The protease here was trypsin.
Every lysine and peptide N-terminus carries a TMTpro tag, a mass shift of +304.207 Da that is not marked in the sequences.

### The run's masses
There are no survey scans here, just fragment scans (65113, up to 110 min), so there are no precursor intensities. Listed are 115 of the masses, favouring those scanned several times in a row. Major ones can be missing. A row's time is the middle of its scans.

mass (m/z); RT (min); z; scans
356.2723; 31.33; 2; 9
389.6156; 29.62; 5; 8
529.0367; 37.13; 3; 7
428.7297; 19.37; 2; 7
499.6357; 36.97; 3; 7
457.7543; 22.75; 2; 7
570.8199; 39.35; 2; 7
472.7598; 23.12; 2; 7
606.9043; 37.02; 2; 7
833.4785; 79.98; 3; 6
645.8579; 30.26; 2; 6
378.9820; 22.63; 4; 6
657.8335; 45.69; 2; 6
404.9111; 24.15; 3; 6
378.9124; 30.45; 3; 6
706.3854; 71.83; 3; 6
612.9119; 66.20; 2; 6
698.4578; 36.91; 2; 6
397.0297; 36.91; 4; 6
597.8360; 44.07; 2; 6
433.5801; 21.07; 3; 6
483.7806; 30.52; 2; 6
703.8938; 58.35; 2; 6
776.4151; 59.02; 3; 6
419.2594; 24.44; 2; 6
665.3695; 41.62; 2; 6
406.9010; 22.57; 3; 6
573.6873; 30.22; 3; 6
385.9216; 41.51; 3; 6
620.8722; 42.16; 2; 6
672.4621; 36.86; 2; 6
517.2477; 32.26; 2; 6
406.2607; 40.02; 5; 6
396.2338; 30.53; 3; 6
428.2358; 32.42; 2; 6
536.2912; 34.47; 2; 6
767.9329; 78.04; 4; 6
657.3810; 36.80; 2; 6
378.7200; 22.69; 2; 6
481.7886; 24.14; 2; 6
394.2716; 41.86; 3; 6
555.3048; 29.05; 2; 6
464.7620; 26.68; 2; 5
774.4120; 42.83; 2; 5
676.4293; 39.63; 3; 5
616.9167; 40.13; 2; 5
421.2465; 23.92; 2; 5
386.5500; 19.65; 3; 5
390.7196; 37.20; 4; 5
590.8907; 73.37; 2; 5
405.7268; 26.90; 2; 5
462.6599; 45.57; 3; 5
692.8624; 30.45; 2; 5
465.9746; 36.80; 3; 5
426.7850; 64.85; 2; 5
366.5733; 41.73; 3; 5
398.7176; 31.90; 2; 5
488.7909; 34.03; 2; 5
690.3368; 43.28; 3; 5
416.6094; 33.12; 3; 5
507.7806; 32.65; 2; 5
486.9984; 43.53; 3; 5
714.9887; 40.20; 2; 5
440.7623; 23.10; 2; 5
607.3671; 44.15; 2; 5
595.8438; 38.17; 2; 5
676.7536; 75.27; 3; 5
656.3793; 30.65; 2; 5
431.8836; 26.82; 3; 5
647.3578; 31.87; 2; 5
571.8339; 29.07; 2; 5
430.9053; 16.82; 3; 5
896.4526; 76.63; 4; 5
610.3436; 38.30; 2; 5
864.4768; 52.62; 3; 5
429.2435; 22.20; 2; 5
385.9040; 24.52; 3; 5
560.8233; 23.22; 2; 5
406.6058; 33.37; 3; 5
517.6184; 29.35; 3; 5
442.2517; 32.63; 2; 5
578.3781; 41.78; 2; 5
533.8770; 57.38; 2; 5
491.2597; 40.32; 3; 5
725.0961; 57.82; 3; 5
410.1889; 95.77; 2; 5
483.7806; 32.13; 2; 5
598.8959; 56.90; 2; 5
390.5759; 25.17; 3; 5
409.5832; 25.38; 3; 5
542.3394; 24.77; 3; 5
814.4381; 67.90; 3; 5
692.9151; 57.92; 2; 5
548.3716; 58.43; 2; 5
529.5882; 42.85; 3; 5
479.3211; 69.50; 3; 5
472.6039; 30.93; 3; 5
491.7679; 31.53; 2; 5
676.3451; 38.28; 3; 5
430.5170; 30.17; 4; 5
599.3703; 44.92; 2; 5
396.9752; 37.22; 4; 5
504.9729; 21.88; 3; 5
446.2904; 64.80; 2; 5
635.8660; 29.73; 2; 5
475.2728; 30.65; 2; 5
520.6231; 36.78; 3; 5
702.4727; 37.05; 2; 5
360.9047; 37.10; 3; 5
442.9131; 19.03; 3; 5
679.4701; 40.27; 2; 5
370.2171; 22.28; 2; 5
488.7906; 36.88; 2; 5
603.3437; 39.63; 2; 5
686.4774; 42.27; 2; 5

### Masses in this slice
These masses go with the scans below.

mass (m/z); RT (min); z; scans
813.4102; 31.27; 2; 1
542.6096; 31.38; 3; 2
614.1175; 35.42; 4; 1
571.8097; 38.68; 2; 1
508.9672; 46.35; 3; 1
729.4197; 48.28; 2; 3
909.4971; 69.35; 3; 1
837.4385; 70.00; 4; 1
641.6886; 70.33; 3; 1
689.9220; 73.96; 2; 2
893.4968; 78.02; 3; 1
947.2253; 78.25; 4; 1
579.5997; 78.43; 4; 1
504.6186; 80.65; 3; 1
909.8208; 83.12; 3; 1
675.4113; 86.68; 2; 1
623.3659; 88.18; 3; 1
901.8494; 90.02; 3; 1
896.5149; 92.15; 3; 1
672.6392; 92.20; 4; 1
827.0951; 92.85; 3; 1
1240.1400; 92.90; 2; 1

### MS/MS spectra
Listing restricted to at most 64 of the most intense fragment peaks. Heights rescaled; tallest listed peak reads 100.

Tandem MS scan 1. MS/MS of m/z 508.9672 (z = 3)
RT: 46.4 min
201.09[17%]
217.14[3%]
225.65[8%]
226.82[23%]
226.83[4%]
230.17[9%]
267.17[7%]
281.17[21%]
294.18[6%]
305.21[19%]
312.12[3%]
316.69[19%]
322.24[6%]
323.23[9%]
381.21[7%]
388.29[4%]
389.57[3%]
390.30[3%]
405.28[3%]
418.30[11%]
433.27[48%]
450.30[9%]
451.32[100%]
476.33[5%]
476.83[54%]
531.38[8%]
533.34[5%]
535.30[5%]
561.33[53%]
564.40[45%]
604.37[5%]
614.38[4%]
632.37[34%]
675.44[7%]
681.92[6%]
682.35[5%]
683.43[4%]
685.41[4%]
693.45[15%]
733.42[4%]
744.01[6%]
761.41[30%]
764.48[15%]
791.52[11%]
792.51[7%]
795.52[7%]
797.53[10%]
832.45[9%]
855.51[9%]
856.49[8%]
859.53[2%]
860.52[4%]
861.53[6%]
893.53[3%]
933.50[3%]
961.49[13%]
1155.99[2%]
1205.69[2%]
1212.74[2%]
Identified fragments:
  451.32 y1
  561.33 b2
  433.27 b1
  564.40 y2
  632.37 b3
  761.41 b4
  305.21 cleaved tag
  201.09 internal AE
  764.48 y4
  693.45 y3
  961.49 b6
  832.45 b5
  675.44 y3-H2O
  533.34 a2
  604.37 a3
  733.42 a4
  405.28 a1
  933.50 a6
  893.53 y5
Candidate: QQAEAELK - 99%

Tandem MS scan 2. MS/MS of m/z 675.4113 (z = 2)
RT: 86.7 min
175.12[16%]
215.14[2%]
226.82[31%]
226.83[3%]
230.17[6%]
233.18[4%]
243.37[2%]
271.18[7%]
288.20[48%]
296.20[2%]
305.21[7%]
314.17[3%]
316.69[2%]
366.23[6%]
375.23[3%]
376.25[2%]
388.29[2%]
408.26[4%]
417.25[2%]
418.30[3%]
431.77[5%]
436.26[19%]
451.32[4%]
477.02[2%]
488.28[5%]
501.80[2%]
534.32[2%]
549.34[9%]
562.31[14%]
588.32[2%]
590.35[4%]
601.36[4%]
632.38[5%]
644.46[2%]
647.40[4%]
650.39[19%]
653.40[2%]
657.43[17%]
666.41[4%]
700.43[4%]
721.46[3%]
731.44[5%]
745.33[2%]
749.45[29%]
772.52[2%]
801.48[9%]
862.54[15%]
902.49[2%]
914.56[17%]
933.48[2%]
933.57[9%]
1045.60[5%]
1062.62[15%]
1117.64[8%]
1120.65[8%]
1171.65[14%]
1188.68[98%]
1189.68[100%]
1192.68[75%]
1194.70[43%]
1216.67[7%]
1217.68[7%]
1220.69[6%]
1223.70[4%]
Identified fragments:
  288.20 y2
  749.45 b4
  436.26 b1
  650.39 b3
  914.56 y8
  175.12 y1
  862.54 b5
  1062.62 b7
  801.48 y7
  933.57 b6
  549.34 b2
  305.21 cleaved tag
  271.18 y2-NH3
  731.44 b4-H2O
  488.28 y4
  632.38 b3-H2O
  666.41 precursor-H2O++
  601.36 y5
  700.43 y6
  408.26 a1
  314.17 internal IAE
  721.46 a4
  417.25 y3
Candidate: MLTVIAEIR - 99%

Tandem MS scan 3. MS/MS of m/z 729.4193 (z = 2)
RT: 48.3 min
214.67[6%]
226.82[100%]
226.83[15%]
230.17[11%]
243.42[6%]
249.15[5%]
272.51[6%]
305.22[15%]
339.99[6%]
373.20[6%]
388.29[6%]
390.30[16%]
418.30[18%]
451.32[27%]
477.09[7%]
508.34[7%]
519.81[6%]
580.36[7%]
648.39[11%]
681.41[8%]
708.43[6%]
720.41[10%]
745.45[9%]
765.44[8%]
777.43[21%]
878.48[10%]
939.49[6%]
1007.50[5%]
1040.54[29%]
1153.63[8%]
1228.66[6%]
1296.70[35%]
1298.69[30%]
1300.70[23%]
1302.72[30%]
Identified fragments:
  1040.54 y6
  451.32 y1
  777.43 b4
  418.30 b1
  390.30 a1
  305.22 cleaved tag
  648.39 b3
  878.48 b5
  720.41 precursor-H2O++
  681.41 y3
  580.36 y2
  939.49 y5
Candidate: LTEETEK - 90%

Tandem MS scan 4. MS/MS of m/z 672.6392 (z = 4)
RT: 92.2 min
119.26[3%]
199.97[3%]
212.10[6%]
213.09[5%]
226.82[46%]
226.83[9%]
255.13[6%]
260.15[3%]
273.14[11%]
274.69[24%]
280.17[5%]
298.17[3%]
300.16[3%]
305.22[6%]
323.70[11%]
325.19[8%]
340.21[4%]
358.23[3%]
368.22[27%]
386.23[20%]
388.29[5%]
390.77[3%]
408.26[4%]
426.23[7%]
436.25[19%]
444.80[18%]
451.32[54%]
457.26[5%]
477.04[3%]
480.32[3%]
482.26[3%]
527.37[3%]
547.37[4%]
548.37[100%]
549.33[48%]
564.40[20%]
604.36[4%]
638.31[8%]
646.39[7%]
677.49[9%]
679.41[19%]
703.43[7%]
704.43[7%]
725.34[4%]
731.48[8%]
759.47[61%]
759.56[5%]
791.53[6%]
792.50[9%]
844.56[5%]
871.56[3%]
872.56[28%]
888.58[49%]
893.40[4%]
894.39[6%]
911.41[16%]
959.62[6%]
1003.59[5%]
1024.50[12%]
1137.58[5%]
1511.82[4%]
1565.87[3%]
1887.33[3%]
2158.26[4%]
Identified fragments:
  548.37 y2
  759.47 b4
  451.32 y1
  549.33 b2
  872.56 b5
  274.69 y2++
  679.41 y3
  436.25 b1
  792.50 y4
  731.48 a4
  638.31 internal PDPSLQ
  646.39 b3
  426.23 internal PSLQ
  305.22 cleaved tag
  213.09 internal PD
  280.17 internal PSL-H2O
  844.56 a5
  408.26 a1
  340.21 y3++
  298.17 internal PSL
  300.16 internal GEI
Candidate: MLPLIPDPSLQSGEILMPK - 99%

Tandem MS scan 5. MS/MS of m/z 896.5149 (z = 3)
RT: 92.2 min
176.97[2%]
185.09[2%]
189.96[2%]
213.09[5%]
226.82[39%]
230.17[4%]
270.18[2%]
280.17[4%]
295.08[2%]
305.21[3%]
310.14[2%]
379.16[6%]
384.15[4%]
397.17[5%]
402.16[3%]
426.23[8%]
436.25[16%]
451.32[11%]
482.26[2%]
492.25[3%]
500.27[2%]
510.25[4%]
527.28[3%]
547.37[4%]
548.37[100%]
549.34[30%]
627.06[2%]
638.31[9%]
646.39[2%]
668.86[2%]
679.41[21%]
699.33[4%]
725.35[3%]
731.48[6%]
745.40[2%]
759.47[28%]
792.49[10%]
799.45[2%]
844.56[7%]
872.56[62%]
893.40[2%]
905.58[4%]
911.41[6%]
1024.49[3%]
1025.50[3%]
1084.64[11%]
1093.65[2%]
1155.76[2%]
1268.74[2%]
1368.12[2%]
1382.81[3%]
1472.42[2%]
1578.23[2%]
Same neutral mass as scan 4, at another charge and at about the same time. The peaks in common include scan 4's b2, b3, b4, b5, y1, y2, y3 and y4.
Identified fragments:
  548.37 y2
  872.56 b5
  549.34 b2
  759.47 b4
  679.41 y3
  436.25 b1
  451.32 y1
  1084.64 b7
  792.49 y4
  638.31 internal PDPSLQ
  426.23 internal PSLQ
  844.56 a5
  731.48 a4
  397.17 internal PDPS
  213.09 internal PD
  510.25 internal PDPSL
  905.58 y5
  305.21 cleaved tag
  402.16 internal QSGE
  185.09 internal PS
  310.14 internal PDP
  646.39 b3
Candidate: MLPLIPDPSLQSGEILMPK - 99%

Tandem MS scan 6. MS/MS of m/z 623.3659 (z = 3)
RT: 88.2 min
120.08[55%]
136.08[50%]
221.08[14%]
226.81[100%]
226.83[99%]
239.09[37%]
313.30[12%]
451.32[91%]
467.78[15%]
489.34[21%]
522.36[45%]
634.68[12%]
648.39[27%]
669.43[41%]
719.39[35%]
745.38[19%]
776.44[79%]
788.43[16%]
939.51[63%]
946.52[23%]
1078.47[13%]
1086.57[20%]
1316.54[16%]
Identified fragments:
  451.32 y1
  776.44 b5
  939.51 b6
  120.08 F immonium
  136.08 Y immonium
  522.36 y2
  669.43 y3
  648.39 b3
  1086.57 b7
Candidate: TLEAGYFLFAK - 95%

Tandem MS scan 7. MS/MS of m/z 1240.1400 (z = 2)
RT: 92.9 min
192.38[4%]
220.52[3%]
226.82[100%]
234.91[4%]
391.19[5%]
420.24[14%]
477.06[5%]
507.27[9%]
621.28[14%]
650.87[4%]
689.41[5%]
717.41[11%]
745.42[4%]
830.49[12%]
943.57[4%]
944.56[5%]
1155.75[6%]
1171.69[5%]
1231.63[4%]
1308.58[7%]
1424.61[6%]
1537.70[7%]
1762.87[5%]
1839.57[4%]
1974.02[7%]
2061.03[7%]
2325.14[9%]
Identified fragments:
  621.28 y5
  420.24 b1
  830.49 b5
  717.41 b4
  507.27 b2
  1308.58 y12
  1171.69 b8
  689.41 a4
  391.19 y3
  1762.87 y16
  1231.63 precursor-NH3++
  943.57 b6
Candidate: DSPILILDEATSALDTESER - 90%

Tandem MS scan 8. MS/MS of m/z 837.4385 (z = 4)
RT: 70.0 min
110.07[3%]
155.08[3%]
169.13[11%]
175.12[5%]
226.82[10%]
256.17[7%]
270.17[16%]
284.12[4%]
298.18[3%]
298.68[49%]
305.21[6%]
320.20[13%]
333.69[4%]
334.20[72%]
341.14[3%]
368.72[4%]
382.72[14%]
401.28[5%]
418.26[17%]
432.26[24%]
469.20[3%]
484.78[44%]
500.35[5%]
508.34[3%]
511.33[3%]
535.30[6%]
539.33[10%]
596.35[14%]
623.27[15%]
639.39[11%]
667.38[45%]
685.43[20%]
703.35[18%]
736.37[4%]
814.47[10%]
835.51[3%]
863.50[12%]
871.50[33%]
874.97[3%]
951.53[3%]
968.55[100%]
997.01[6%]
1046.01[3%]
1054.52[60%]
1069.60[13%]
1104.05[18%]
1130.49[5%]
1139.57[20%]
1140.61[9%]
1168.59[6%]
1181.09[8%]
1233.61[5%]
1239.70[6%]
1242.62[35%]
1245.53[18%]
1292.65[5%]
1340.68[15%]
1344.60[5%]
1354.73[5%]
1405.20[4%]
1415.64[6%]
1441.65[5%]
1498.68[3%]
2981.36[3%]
Identified fragments:
  968.55 y9
  334.20 b4++
  1054.52 b16++
  298.68 b3++
  667.38 b4
  484.78 y9++
  1242.62 y22++
  871.50 y8
  432.26 b6++
  685.43 y6
  1139.57 b18++
  1104.05 b17++
  703.35 b16+++
  270.17 b2++
  1340.68 y24++
  596.35 b3
  382.72 b5++
  1069.60 y10
  863.50 b6
  639.39 a4
  814.47 y7
  539.33 b2
  1181.09 b19-H2O++
  305.21 cleaved tag
  997.01 b15++
  1239.70 y12
  535.30 y10++
  1233.61 y22-H2O++
  175.12 y1
  500.35 y4
  401.28 y3
  1354.73 y13
  284.12 internal PGE
  736.37 b17+++
  155.08 internal PG
  511.33 a2
  874.97 b13++
  835.51 a6
  341.14 internal PEN
  1046.01 b16-NH3++
  469.20 internal PGEGQ
  110.07 H immonium
  951.53 y9-NH3
Candidate: PHGAPVPENFRLEEDDVATPGEGQVLLR - 99%

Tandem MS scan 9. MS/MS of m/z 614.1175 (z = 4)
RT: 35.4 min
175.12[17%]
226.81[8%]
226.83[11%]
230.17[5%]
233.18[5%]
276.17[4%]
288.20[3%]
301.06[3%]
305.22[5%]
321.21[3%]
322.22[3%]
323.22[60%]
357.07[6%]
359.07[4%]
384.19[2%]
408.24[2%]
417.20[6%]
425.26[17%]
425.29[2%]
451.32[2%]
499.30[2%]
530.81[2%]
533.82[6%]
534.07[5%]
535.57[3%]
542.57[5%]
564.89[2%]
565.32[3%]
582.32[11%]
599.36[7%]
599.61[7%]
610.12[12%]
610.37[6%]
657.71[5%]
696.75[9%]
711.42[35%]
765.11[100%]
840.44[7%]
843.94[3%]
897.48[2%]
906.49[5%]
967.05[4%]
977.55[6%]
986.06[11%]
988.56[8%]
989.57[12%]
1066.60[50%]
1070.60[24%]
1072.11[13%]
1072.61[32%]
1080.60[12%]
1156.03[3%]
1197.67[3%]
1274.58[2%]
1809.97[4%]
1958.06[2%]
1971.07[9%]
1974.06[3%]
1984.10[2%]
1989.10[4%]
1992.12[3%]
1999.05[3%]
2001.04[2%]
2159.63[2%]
Identified fragments: none
Candidate: unassigned

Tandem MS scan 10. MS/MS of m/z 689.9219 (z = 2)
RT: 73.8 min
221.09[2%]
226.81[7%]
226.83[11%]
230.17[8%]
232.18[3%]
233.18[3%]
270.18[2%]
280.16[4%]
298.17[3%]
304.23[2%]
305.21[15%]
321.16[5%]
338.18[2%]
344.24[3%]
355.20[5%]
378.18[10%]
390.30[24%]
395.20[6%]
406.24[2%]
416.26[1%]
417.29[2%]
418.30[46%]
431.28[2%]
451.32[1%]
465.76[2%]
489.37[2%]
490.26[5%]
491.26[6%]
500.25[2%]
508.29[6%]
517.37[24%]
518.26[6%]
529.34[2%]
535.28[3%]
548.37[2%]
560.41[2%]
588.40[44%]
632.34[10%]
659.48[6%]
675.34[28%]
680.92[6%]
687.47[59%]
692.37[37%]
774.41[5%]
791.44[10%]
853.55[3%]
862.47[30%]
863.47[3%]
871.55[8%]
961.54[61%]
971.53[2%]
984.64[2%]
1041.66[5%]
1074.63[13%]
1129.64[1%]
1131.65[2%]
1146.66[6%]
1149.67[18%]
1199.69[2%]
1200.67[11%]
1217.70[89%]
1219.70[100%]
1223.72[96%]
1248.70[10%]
Identified fragments:
  961.54 y9
  687.47 b4
  418.30 b1
  588.40 b3
  692.37 y6
  862.47 y8
  675.34 y6-NH3
  390.30 a1
  517.37 b2
  305.21 cleaved tag
  378.18 y3-NH3
  791.44 y7
  871.55 b6
  395.20 y3
  518.26 internal PSLGY
  508.29 y4
  659.48 a4
  491.26 y4-NH3
  680.92 precursor-H2O++
  355.20 internal AVPS
  321.16 y2-NH3
  774.41 y7-NH3
  1041.66 b8
  280.16 internal PSL-H2O
  853.55 b6-H2O
  298.17 internal PSL
  221.09 internal GY
  489.37 a2
  338.18 y2
  560.41 a3
  270.18 internal VAV
  984.64 b7
Candidate: IVAVPSLGYR - 99%

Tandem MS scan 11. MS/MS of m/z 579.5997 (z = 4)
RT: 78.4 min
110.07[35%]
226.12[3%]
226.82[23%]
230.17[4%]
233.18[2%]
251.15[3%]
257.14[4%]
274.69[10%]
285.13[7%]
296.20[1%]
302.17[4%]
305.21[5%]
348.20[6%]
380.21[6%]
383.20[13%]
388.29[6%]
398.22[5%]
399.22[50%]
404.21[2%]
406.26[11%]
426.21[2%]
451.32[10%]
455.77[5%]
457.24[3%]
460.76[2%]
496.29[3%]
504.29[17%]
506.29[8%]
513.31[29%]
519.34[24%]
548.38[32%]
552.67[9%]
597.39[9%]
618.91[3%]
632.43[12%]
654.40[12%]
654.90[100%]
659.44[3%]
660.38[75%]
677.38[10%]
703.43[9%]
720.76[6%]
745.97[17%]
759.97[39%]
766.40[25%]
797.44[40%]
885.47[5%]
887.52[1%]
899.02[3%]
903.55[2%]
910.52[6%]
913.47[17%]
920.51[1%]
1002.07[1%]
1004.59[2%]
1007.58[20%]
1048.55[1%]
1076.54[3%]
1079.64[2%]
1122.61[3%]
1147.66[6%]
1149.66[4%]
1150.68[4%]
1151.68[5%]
Identified fragments:
  654.90 b6++
  660.38 y5
  399.22 y6++
  797.44 y6
  759.97 b8++
  110.07 H immonium
  513.31 y4
  519.34 b2
  1007.58 y8
  504.29 y8++
  383.20 y3-NH3
  632.43 b3
  406.26 b1
  677.38 internal EKD
  552.67 b9+++
  703.43 b7++
  597.39 b5++
  285.13 internal HF
  348.20 internal PLH
  910.52 y7
  398.22 internal LHF
  455.77 y7++
  305.21 cleaved tag
  257.14 internal HF-CO
  899.02 y12++
  251.15 internal LH
  496.29 y4-NH3
  226.12 internal PQ
  1122.61 y9
Candidate: TILEKDPLHFLPQR - 99%
Another precursor seems to contribute: GSGPYFYLPK [z=3] - y1 451.32, b3 506.29, y2 548.38, b5 766.40, b6 913.47, b7 1076.54

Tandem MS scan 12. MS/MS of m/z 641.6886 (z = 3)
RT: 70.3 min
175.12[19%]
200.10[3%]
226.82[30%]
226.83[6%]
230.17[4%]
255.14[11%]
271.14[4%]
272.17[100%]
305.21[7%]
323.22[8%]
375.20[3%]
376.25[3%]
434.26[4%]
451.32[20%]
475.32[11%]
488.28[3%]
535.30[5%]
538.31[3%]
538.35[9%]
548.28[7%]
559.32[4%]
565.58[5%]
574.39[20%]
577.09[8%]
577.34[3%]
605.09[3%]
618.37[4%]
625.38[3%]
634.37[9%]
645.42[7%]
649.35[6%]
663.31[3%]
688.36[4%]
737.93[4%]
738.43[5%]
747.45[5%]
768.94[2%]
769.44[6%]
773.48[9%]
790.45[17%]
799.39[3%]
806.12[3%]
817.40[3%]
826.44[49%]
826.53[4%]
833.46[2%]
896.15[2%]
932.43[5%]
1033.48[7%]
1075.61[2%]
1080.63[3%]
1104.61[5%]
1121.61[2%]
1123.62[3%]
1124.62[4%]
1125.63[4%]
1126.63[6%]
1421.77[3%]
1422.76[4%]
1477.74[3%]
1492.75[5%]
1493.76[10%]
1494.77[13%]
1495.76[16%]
Identified fragments:
  272.17 y2
  826.44 b11++
  175.12 y1
  255.14 y2-NH3
  634.37 b3
  548.28 internal DIYR
  305.21 cleaved tag
  747.45 b4
  535.30 b2
  1104.61 b7
  434.26 b1
Candidate: ETVIIEDIYRDPR - 90%

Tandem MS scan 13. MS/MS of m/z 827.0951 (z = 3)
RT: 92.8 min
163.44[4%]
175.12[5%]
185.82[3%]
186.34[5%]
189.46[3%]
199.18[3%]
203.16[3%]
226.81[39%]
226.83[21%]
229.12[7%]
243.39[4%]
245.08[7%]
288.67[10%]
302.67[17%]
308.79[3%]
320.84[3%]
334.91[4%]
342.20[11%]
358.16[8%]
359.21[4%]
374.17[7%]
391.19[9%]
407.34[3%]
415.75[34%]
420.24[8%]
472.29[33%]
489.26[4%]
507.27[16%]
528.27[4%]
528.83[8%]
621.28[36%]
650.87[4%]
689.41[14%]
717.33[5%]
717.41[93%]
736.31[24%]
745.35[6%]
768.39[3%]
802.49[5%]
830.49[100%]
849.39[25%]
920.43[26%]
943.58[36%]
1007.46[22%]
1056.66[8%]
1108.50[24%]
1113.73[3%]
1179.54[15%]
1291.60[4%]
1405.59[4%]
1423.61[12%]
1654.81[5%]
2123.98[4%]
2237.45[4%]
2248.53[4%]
The same neutral mass as scan 7, in a different charge state and at about the same time. The peaks in common include scan 7's b1, b2, b4, b5, b6, y3 and y5.
Identified fragments:
  830.49 b5
  717.41 b4
  621.28 y5
  943.58 b6
  920.43 y8
  849.39 y7
  1108.50 y10
  736.31 y6
  1007.46 y9
  507.27 b2
  1179.54 y11
  689.41 a4
  1423.61 y13
  342.20 internal ILD
  391.19 y3
  420.24 b1
  1056.66 b7
  358.16 internal LDE
  229.12 internal LD
  245.08 internal DE
  374.17 y3-NH3
  175.12 y1
  802.49 a5
  489.26 b2-H2O
  1405.59 y13-H2O
Candidate: DSPILILDEATSALDTESER - 99%

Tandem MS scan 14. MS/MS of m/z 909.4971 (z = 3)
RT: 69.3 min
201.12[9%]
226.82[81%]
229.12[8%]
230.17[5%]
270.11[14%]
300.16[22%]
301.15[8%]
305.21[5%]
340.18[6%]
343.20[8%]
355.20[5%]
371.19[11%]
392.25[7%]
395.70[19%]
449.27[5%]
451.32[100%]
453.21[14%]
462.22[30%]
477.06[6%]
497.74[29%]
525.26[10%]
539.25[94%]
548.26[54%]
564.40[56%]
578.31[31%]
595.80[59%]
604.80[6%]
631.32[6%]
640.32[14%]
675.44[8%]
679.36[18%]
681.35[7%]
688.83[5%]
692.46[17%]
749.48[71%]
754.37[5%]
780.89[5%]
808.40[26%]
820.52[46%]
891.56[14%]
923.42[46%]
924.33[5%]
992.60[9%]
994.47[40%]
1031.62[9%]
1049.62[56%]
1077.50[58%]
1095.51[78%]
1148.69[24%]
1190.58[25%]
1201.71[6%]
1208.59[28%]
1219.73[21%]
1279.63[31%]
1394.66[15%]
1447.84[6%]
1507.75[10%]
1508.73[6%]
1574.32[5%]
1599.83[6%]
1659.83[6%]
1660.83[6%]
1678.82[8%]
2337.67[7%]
Identified fragments:
  451.32 y1
  1095.51 b8
  749.48 y4
  1077.50 b8-H2O
  564.40 y2
  1049.62 y8
  820.52 y5
  923.42 b6
  994.47 b7
  578.31 b3
  1279.63 b10
  1208.59 b9
  808.40 b5
  1190.58 b9-H2O
  1148.69 y9
  300.16 internal IAD
  1219.73 y10
  679.36 b4
  692.46 y3
  1394.66 b11
  891.56 y6
  371.19 internal ADLA
  1507.75 b12
  992.60 y7
  1031.62 y8-H2O
  201.12 internal DL-CO
  229.12 internal DL
  675.44 y3-NH3
  301.15 internal GTAA
  392.25 b1
  1660.83 b14-H2O 13C
  1447.84 y12
  1659.83 b14-H2O
  1201.71 y10-H2O
  449.27 b2
  305.21 cleaved tag
Candidate: SGETEDATIADLAVGTAAGQIK - 99%

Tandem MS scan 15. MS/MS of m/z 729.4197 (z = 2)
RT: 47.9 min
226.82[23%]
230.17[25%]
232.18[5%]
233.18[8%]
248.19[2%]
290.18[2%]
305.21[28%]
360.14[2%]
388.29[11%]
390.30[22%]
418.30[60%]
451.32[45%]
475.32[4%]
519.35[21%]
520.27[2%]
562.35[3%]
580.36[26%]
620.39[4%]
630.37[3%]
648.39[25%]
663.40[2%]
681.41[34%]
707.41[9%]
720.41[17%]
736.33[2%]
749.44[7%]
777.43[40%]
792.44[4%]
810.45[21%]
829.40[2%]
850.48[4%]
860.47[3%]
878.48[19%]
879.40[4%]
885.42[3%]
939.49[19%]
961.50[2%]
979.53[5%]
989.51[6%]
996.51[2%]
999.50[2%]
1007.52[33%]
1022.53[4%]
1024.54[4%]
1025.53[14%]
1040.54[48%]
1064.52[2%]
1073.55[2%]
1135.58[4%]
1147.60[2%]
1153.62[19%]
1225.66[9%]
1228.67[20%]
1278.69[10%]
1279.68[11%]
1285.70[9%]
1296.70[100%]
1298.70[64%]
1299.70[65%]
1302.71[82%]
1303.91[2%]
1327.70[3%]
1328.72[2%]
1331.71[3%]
Same precursor as scan 3 and at about the same time. Recurring here: scan 3's b3, b4, b5, y1, y2, y3, y5 and y6.
Identified fragments:
  418.30 b1
  1040.54 y6
  451.32 y1
  777.43 b4
  681.41 y3
  1007.52 b6
  305.21 cleaved tag
  580.36 y2
  648.39 b3
  390.30 a1
  810.45 y4
  519.35 b2
  878.48 b5
  939.49 y5
  720.41 precursor-H2O++
  749.44 a4
  989.51 b6-H2O
  979.53 a6
  792.44 y4-H2O
  620.39 a3
  850.48 a5
  1022.53 y6-H2O
  630.37 b3-H2O
  562.35 y2-H2O
  860.47 b5-H2O
  663.40 y3-H2O
  360.14 internal TEE
Candidate: LTEETEK - 95%

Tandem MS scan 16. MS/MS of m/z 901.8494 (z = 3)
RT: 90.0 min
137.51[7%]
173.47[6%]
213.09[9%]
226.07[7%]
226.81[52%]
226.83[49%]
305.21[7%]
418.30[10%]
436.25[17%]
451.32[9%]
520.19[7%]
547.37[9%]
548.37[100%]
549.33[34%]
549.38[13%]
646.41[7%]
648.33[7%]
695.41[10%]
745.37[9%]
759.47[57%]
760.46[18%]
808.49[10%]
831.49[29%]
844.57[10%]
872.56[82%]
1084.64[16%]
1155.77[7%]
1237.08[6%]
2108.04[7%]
Against scan 4, this peptide measures about 16.00 Da heavier. The peaks in common include scan 4's b1, b4, b5, y1 and y2. Moved by the same mass: scan 4's y3 to 695.41, y4 to 808.49.
Identified fragments:
  548.37 y2
  872.56 b5
  759.47 b4
  436.25 b1
  1084.64 b7
  695.41 y3
  808.49 y4
  213.09 internal PD
  451.32 y1
  305.21 cleaved tag
Candidate: MLPLIPDPSLQSGEILM(ox)PK - 99%

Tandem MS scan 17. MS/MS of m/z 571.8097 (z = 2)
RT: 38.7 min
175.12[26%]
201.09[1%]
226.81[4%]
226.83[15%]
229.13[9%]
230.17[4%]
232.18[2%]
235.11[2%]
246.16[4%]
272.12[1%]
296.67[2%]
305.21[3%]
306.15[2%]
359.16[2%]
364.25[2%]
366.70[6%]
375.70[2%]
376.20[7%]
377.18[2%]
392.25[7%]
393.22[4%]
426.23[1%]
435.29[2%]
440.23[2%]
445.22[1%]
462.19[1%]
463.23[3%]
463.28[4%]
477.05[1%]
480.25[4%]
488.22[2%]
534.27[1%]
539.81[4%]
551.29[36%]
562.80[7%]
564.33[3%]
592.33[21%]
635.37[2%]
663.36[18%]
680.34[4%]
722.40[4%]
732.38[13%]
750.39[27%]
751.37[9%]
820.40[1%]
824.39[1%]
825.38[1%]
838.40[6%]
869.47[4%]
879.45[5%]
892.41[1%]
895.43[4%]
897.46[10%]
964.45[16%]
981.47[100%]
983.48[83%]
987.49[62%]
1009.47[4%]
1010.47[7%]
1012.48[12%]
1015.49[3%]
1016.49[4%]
Identified fragments:
  551.29 y5
  750.39 b5
  175.12 y1
  592.33 b3
  663.36 b4
  732.38 b5-H2O
  897.46 b6
  229.13 y2-NH3
  751.37 y7
  562.80 precursor-H2O++
  392.25 b1
  879.45 b6-H2O
  463.28 b2
  393.22 y3
  680.34 y6
  480.25 y4
  869.47 a6
  246.16 y2
  722.40 a5
  564.33 a3
  305.21 cleaved tag
  463.23 y4-NH3
  364.25 a1
  635.37 a4
  359.16 internal AEAS
  306.15 internal ASF
  377.18 internal ASFA
  435.29 a2
  534.27 y5-NH3
  272.12 internal AEA
Candidate: SAEASFAR - 99%

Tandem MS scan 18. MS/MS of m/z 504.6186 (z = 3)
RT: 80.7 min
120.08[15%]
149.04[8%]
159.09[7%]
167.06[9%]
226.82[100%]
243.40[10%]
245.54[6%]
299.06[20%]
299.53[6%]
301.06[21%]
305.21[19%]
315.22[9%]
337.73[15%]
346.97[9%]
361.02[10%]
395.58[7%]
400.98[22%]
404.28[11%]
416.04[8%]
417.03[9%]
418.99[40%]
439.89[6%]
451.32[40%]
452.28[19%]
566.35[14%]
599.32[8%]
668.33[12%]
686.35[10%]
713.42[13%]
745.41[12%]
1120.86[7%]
Identified fragments:
  451.32 y1
  452.28 b1
  305.21 cleaved tag
  120.08 F immonium
  566.35 y2
  713.42 y3
  668.33 b3-H2O
  686.35 b3
  599.32 b2
Candidate: FM(ox)SLFDK - 99%

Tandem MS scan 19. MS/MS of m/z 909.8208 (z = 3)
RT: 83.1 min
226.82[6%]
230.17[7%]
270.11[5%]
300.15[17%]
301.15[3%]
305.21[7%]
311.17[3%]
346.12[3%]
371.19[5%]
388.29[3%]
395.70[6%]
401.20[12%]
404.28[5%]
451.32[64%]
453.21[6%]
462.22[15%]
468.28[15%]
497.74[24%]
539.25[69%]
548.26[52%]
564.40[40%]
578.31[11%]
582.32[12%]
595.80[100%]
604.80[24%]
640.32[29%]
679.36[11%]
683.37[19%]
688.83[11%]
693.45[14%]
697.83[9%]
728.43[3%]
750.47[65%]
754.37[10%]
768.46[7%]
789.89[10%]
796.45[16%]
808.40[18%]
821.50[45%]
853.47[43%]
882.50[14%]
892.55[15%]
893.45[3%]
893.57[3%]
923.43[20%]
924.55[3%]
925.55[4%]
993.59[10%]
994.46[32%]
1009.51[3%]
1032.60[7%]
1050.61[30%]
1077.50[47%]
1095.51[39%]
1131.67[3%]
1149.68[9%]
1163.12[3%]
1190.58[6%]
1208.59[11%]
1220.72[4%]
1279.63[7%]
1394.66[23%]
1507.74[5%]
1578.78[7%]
Against scan 14, this peptide measures about 0.97 Da heavier. The peaks in common include scan 14's b7, b8, b9, b10, b11, b12, y1 and y2. Moved by the same mass: that scan's y3 to 693.45, y4 to 750.47, y5 to 821.50, y6 to 892.55, y7 to 993.59.
Identified fragments:
  750.47 y4
  451.32 y1
  1077.50 b8-H2O
  821.50 y5
  564.40 y2
  1095.51 b8
  994.46 b7
  1050.61 y8
  1394.66 b11
  923.43 b6
  808.40 b5
  300.15 internal IAD
  892.55 y6
  693.45 y3
  401.20 internal DATI
  1208.59 b9
  578.31 b3
  679.36 b4
  993.59 y7
  1149.68 y9
  305.21 cleaved tag
  1578.78 b13
  1032.60 y8-H2O
  1279.63 b10
  1190.58 b9-H2O
  1507.74 b12
  371.19 internal ADLA
  1220.72 y10
  1131.67 y9-H2O
  346.12 internal TED
  301.15 internal GTAA
Candidate: SGETEDATIADLAVGTAAGQ(deam)IK - 99%

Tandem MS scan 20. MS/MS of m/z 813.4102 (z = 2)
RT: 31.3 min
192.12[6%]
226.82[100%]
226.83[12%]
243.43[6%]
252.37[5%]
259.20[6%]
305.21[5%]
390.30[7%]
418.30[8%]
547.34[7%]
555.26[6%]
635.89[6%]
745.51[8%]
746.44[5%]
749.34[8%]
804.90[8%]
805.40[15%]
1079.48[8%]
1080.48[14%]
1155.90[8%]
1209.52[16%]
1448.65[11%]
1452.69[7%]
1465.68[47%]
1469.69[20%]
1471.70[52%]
Identified fragments:
  1079.48 y10
  749.34 y7
  418.30 b1
  804.90 precursor-NH3++
  547.34 b2
  390.30 a1
  305.21 cleaved tag
  746.44 b4
Candidate: IEAQMHGGGHER - 90%

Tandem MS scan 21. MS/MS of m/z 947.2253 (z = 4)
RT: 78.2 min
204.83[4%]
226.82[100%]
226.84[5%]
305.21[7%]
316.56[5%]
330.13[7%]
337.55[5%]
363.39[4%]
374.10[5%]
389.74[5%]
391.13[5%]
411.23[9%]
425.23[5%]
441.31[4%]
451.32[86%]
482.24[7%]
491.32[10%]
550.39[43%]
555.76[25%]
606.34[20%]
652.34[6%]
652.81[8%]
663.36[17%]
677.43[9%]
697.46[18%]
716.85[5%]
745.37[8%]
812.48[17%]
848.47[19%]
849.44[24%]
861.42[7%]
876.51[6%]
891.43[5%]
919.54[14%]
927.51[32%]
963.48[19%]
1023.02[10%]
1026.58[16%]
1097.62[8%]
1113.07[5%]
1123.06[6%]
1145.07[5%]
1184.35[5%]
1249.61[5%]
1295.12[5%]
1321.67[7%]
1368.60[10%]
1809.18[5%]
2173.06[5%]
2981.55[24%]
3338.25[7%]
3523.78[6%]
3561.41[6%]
Identified fragments:
  451.32 y1
  550.39 y2
  927.51 y5
  849.44 b5
  606.34 b3
  963.48 b6
  697.46 y3
  812.48 y4
  663.36 b4
  1026.58 y6
  1023.02 b12++
  491.32 b2
  1368.60 b9
  677.43 internal PFK
  1097.62 y7
  305.21 cleaved tag
  330.13 internal VDD
  391.13 internal NM(ox)E
Candidate: SVDGWNM(ox)EEPFKDQADNTAVDDFVK - 99%

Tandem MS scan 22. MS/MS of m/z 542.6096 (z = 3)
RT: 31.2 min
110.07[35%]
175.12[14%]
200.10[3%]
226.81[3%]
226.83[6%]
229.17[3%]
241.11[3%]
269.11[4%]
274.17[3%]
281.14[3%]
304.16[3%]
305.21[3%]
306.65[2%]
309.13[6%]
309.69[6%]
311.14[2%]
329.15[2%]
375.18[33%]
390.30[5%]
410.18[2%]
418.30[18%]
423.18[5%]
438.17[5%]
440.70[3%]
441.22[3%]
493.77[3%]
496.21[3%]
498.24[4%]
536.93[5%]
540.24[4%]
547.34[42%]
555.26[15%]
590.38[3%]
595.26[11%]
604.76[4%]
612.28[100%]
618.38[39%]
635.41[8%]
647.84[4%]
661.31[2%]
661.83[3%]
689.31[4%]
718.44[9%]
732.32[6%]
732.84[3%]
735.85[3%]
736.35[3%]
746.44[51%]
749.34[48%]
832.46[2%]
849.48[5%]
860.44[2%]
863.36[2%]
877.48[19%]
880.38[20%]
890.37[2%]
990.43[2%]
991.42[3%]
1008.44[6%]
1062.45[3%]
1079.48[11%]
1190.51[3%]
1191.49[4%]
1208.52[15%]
The same neutral mass as scan 20, at another charge and at about the same time. Recurring here: scan 20's b1, b2, b4, y7 and y10.
Identified fragments:
  612.28 y6
  746.44 b4
  749.34 y7
  547.34 b2
  618.38 b3
  110.07 H immonium
  375.18 y7++
  880.38 y8
  877.48 b5
  418.30 b1
  1208.52 y11
  555.26 y5
  175.12 y1
  1079.48 y10
  595.26 y6-NH3
  718.44 a4
  732.32 y7-NH3
  1008.44 y9
  309.13 internal HGGG
  849.48 a5
  536.93 precursor-NH3+++
  390.30 a1
  604.76 y11++
  269.11 internal MH
  498.24 y4
  540.24 y10++
  1191.49 y11-NH3
  590.38 a3
  440.70 y8++
  1190.51 y11-H2O
  991.42 y9-NH3
  305.21 cleaved tag
  304.16 y2
  661.83 b10++
  241.11 y4-NH3++
  200.10 internal AQ
  441.22 y3
  1062.45 y10-NH3
  496.21 y9-NH3++
  860.44 b5-NH3
  329.15 internal EAQ
  306.65 y6++
  863.36 y8-NH3
  311.14 internal EAQ-H2O
  990.43 y9-H2O
Candidate: IEAQMHGGGHER - 99%

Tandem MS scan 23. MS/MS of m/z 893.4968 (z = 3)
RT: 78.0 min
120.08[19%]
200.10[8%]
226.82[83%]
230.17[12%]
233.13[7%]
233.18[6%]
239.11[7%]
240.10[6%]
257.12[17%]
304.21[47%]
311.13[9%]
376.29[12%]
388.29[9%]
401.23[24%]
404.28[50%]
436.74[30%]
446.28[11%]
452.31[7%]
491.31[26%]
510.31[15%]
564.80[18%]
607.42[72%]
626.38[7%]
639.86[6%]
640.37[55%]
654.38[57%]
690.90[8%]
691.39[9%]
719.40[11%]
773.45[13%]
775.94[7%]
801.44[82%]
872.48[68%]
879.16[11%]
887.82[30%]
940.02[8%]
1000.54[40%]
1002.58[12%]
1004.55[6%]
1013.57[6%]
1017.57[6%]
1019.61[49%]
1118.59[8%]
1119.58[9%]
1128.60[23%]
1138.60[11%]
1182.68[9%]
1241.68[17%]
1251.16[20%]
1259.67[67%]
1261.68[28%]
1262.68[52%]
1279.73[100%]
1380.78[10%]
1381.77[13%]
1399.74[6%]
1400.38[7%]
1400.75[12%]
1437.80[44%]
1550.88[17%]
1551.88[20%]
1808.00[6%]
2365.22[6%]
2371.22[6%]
Identified fragments:
  1279.73 y8
  801.44 b4
  607.42 y2
  872.48 b5
  654.38 b3
  640.37 y8++
  404.28 b1
  1019.61 y6
  304.21 y2++
  1437.80 y10
  1000.54 b6
  887.82 precursor-NH3+++
  491.31 b2
  1128.60 b7
  1551.88 y11 13C
  120.08 F immonium
  1241.68 b8
  1550.88 y11
  257.12 internal QQ
  510.31 y6++
  773.45 a4
  1381.77 y9 13C
  376.29 a1
  1002.58 y6-NH3
  719.40 y10++
  1380.78 y9
  1182.68 y7
  691.39 y9++ 13C
  690.90 y9++
  200.10 internal AQ
  775.94 y11++
  626.38 a3
  1399.74 b10
  1004.55 y15-NH3++
Candidate: VSYFAQQLGTPYPISDKR - 99%

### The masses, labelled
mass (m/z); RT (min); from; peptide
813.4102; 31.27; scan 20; IEAQMHGGGHER
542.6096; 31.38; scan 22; IEAQMHGGGHER
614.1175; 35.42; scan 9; no label
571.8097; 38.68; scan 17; SAEASFAR
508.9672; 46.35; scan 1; QQAEAELK
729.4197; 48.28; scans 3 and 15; LTEETEK
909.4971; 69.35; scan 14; SGETEDATIADLAVGTAAGQIK
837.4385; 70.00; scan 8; PHGAPVPENFRLEEDDVATPGEGQVLLR
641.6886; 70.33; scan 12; ETVIIEDIYRDPR
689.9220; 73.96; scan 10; IVAVPSLGYR
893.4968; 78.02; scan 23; VSYFAQQLGTPYPISDKR
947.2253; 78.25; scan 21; SVDGWNM(ox)EEPFKDQADNTAVDDFVK
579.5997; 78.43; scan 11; TILEKDPLHFLPQR
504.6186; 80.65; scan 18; FM(ox)SLFDK
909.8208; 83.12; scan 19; SGETEDATIADLAVGTAAGQ(deam)IK
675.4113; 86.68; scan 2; MLTVIAEIR
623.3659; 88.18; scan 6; TLEAGYFLFAK
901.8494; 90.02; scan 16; MLPLIPDPSLQSGEILM(ox)PK
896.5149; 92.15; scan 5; MLPLIPDPSLQSGEILMPK
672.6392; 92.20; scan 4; MLPLIPDPSLQSGEILMPK
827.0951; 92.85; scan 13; DSPILILDEATSALDTESER
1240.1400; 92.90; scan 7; DSPILILDEATSALDTESER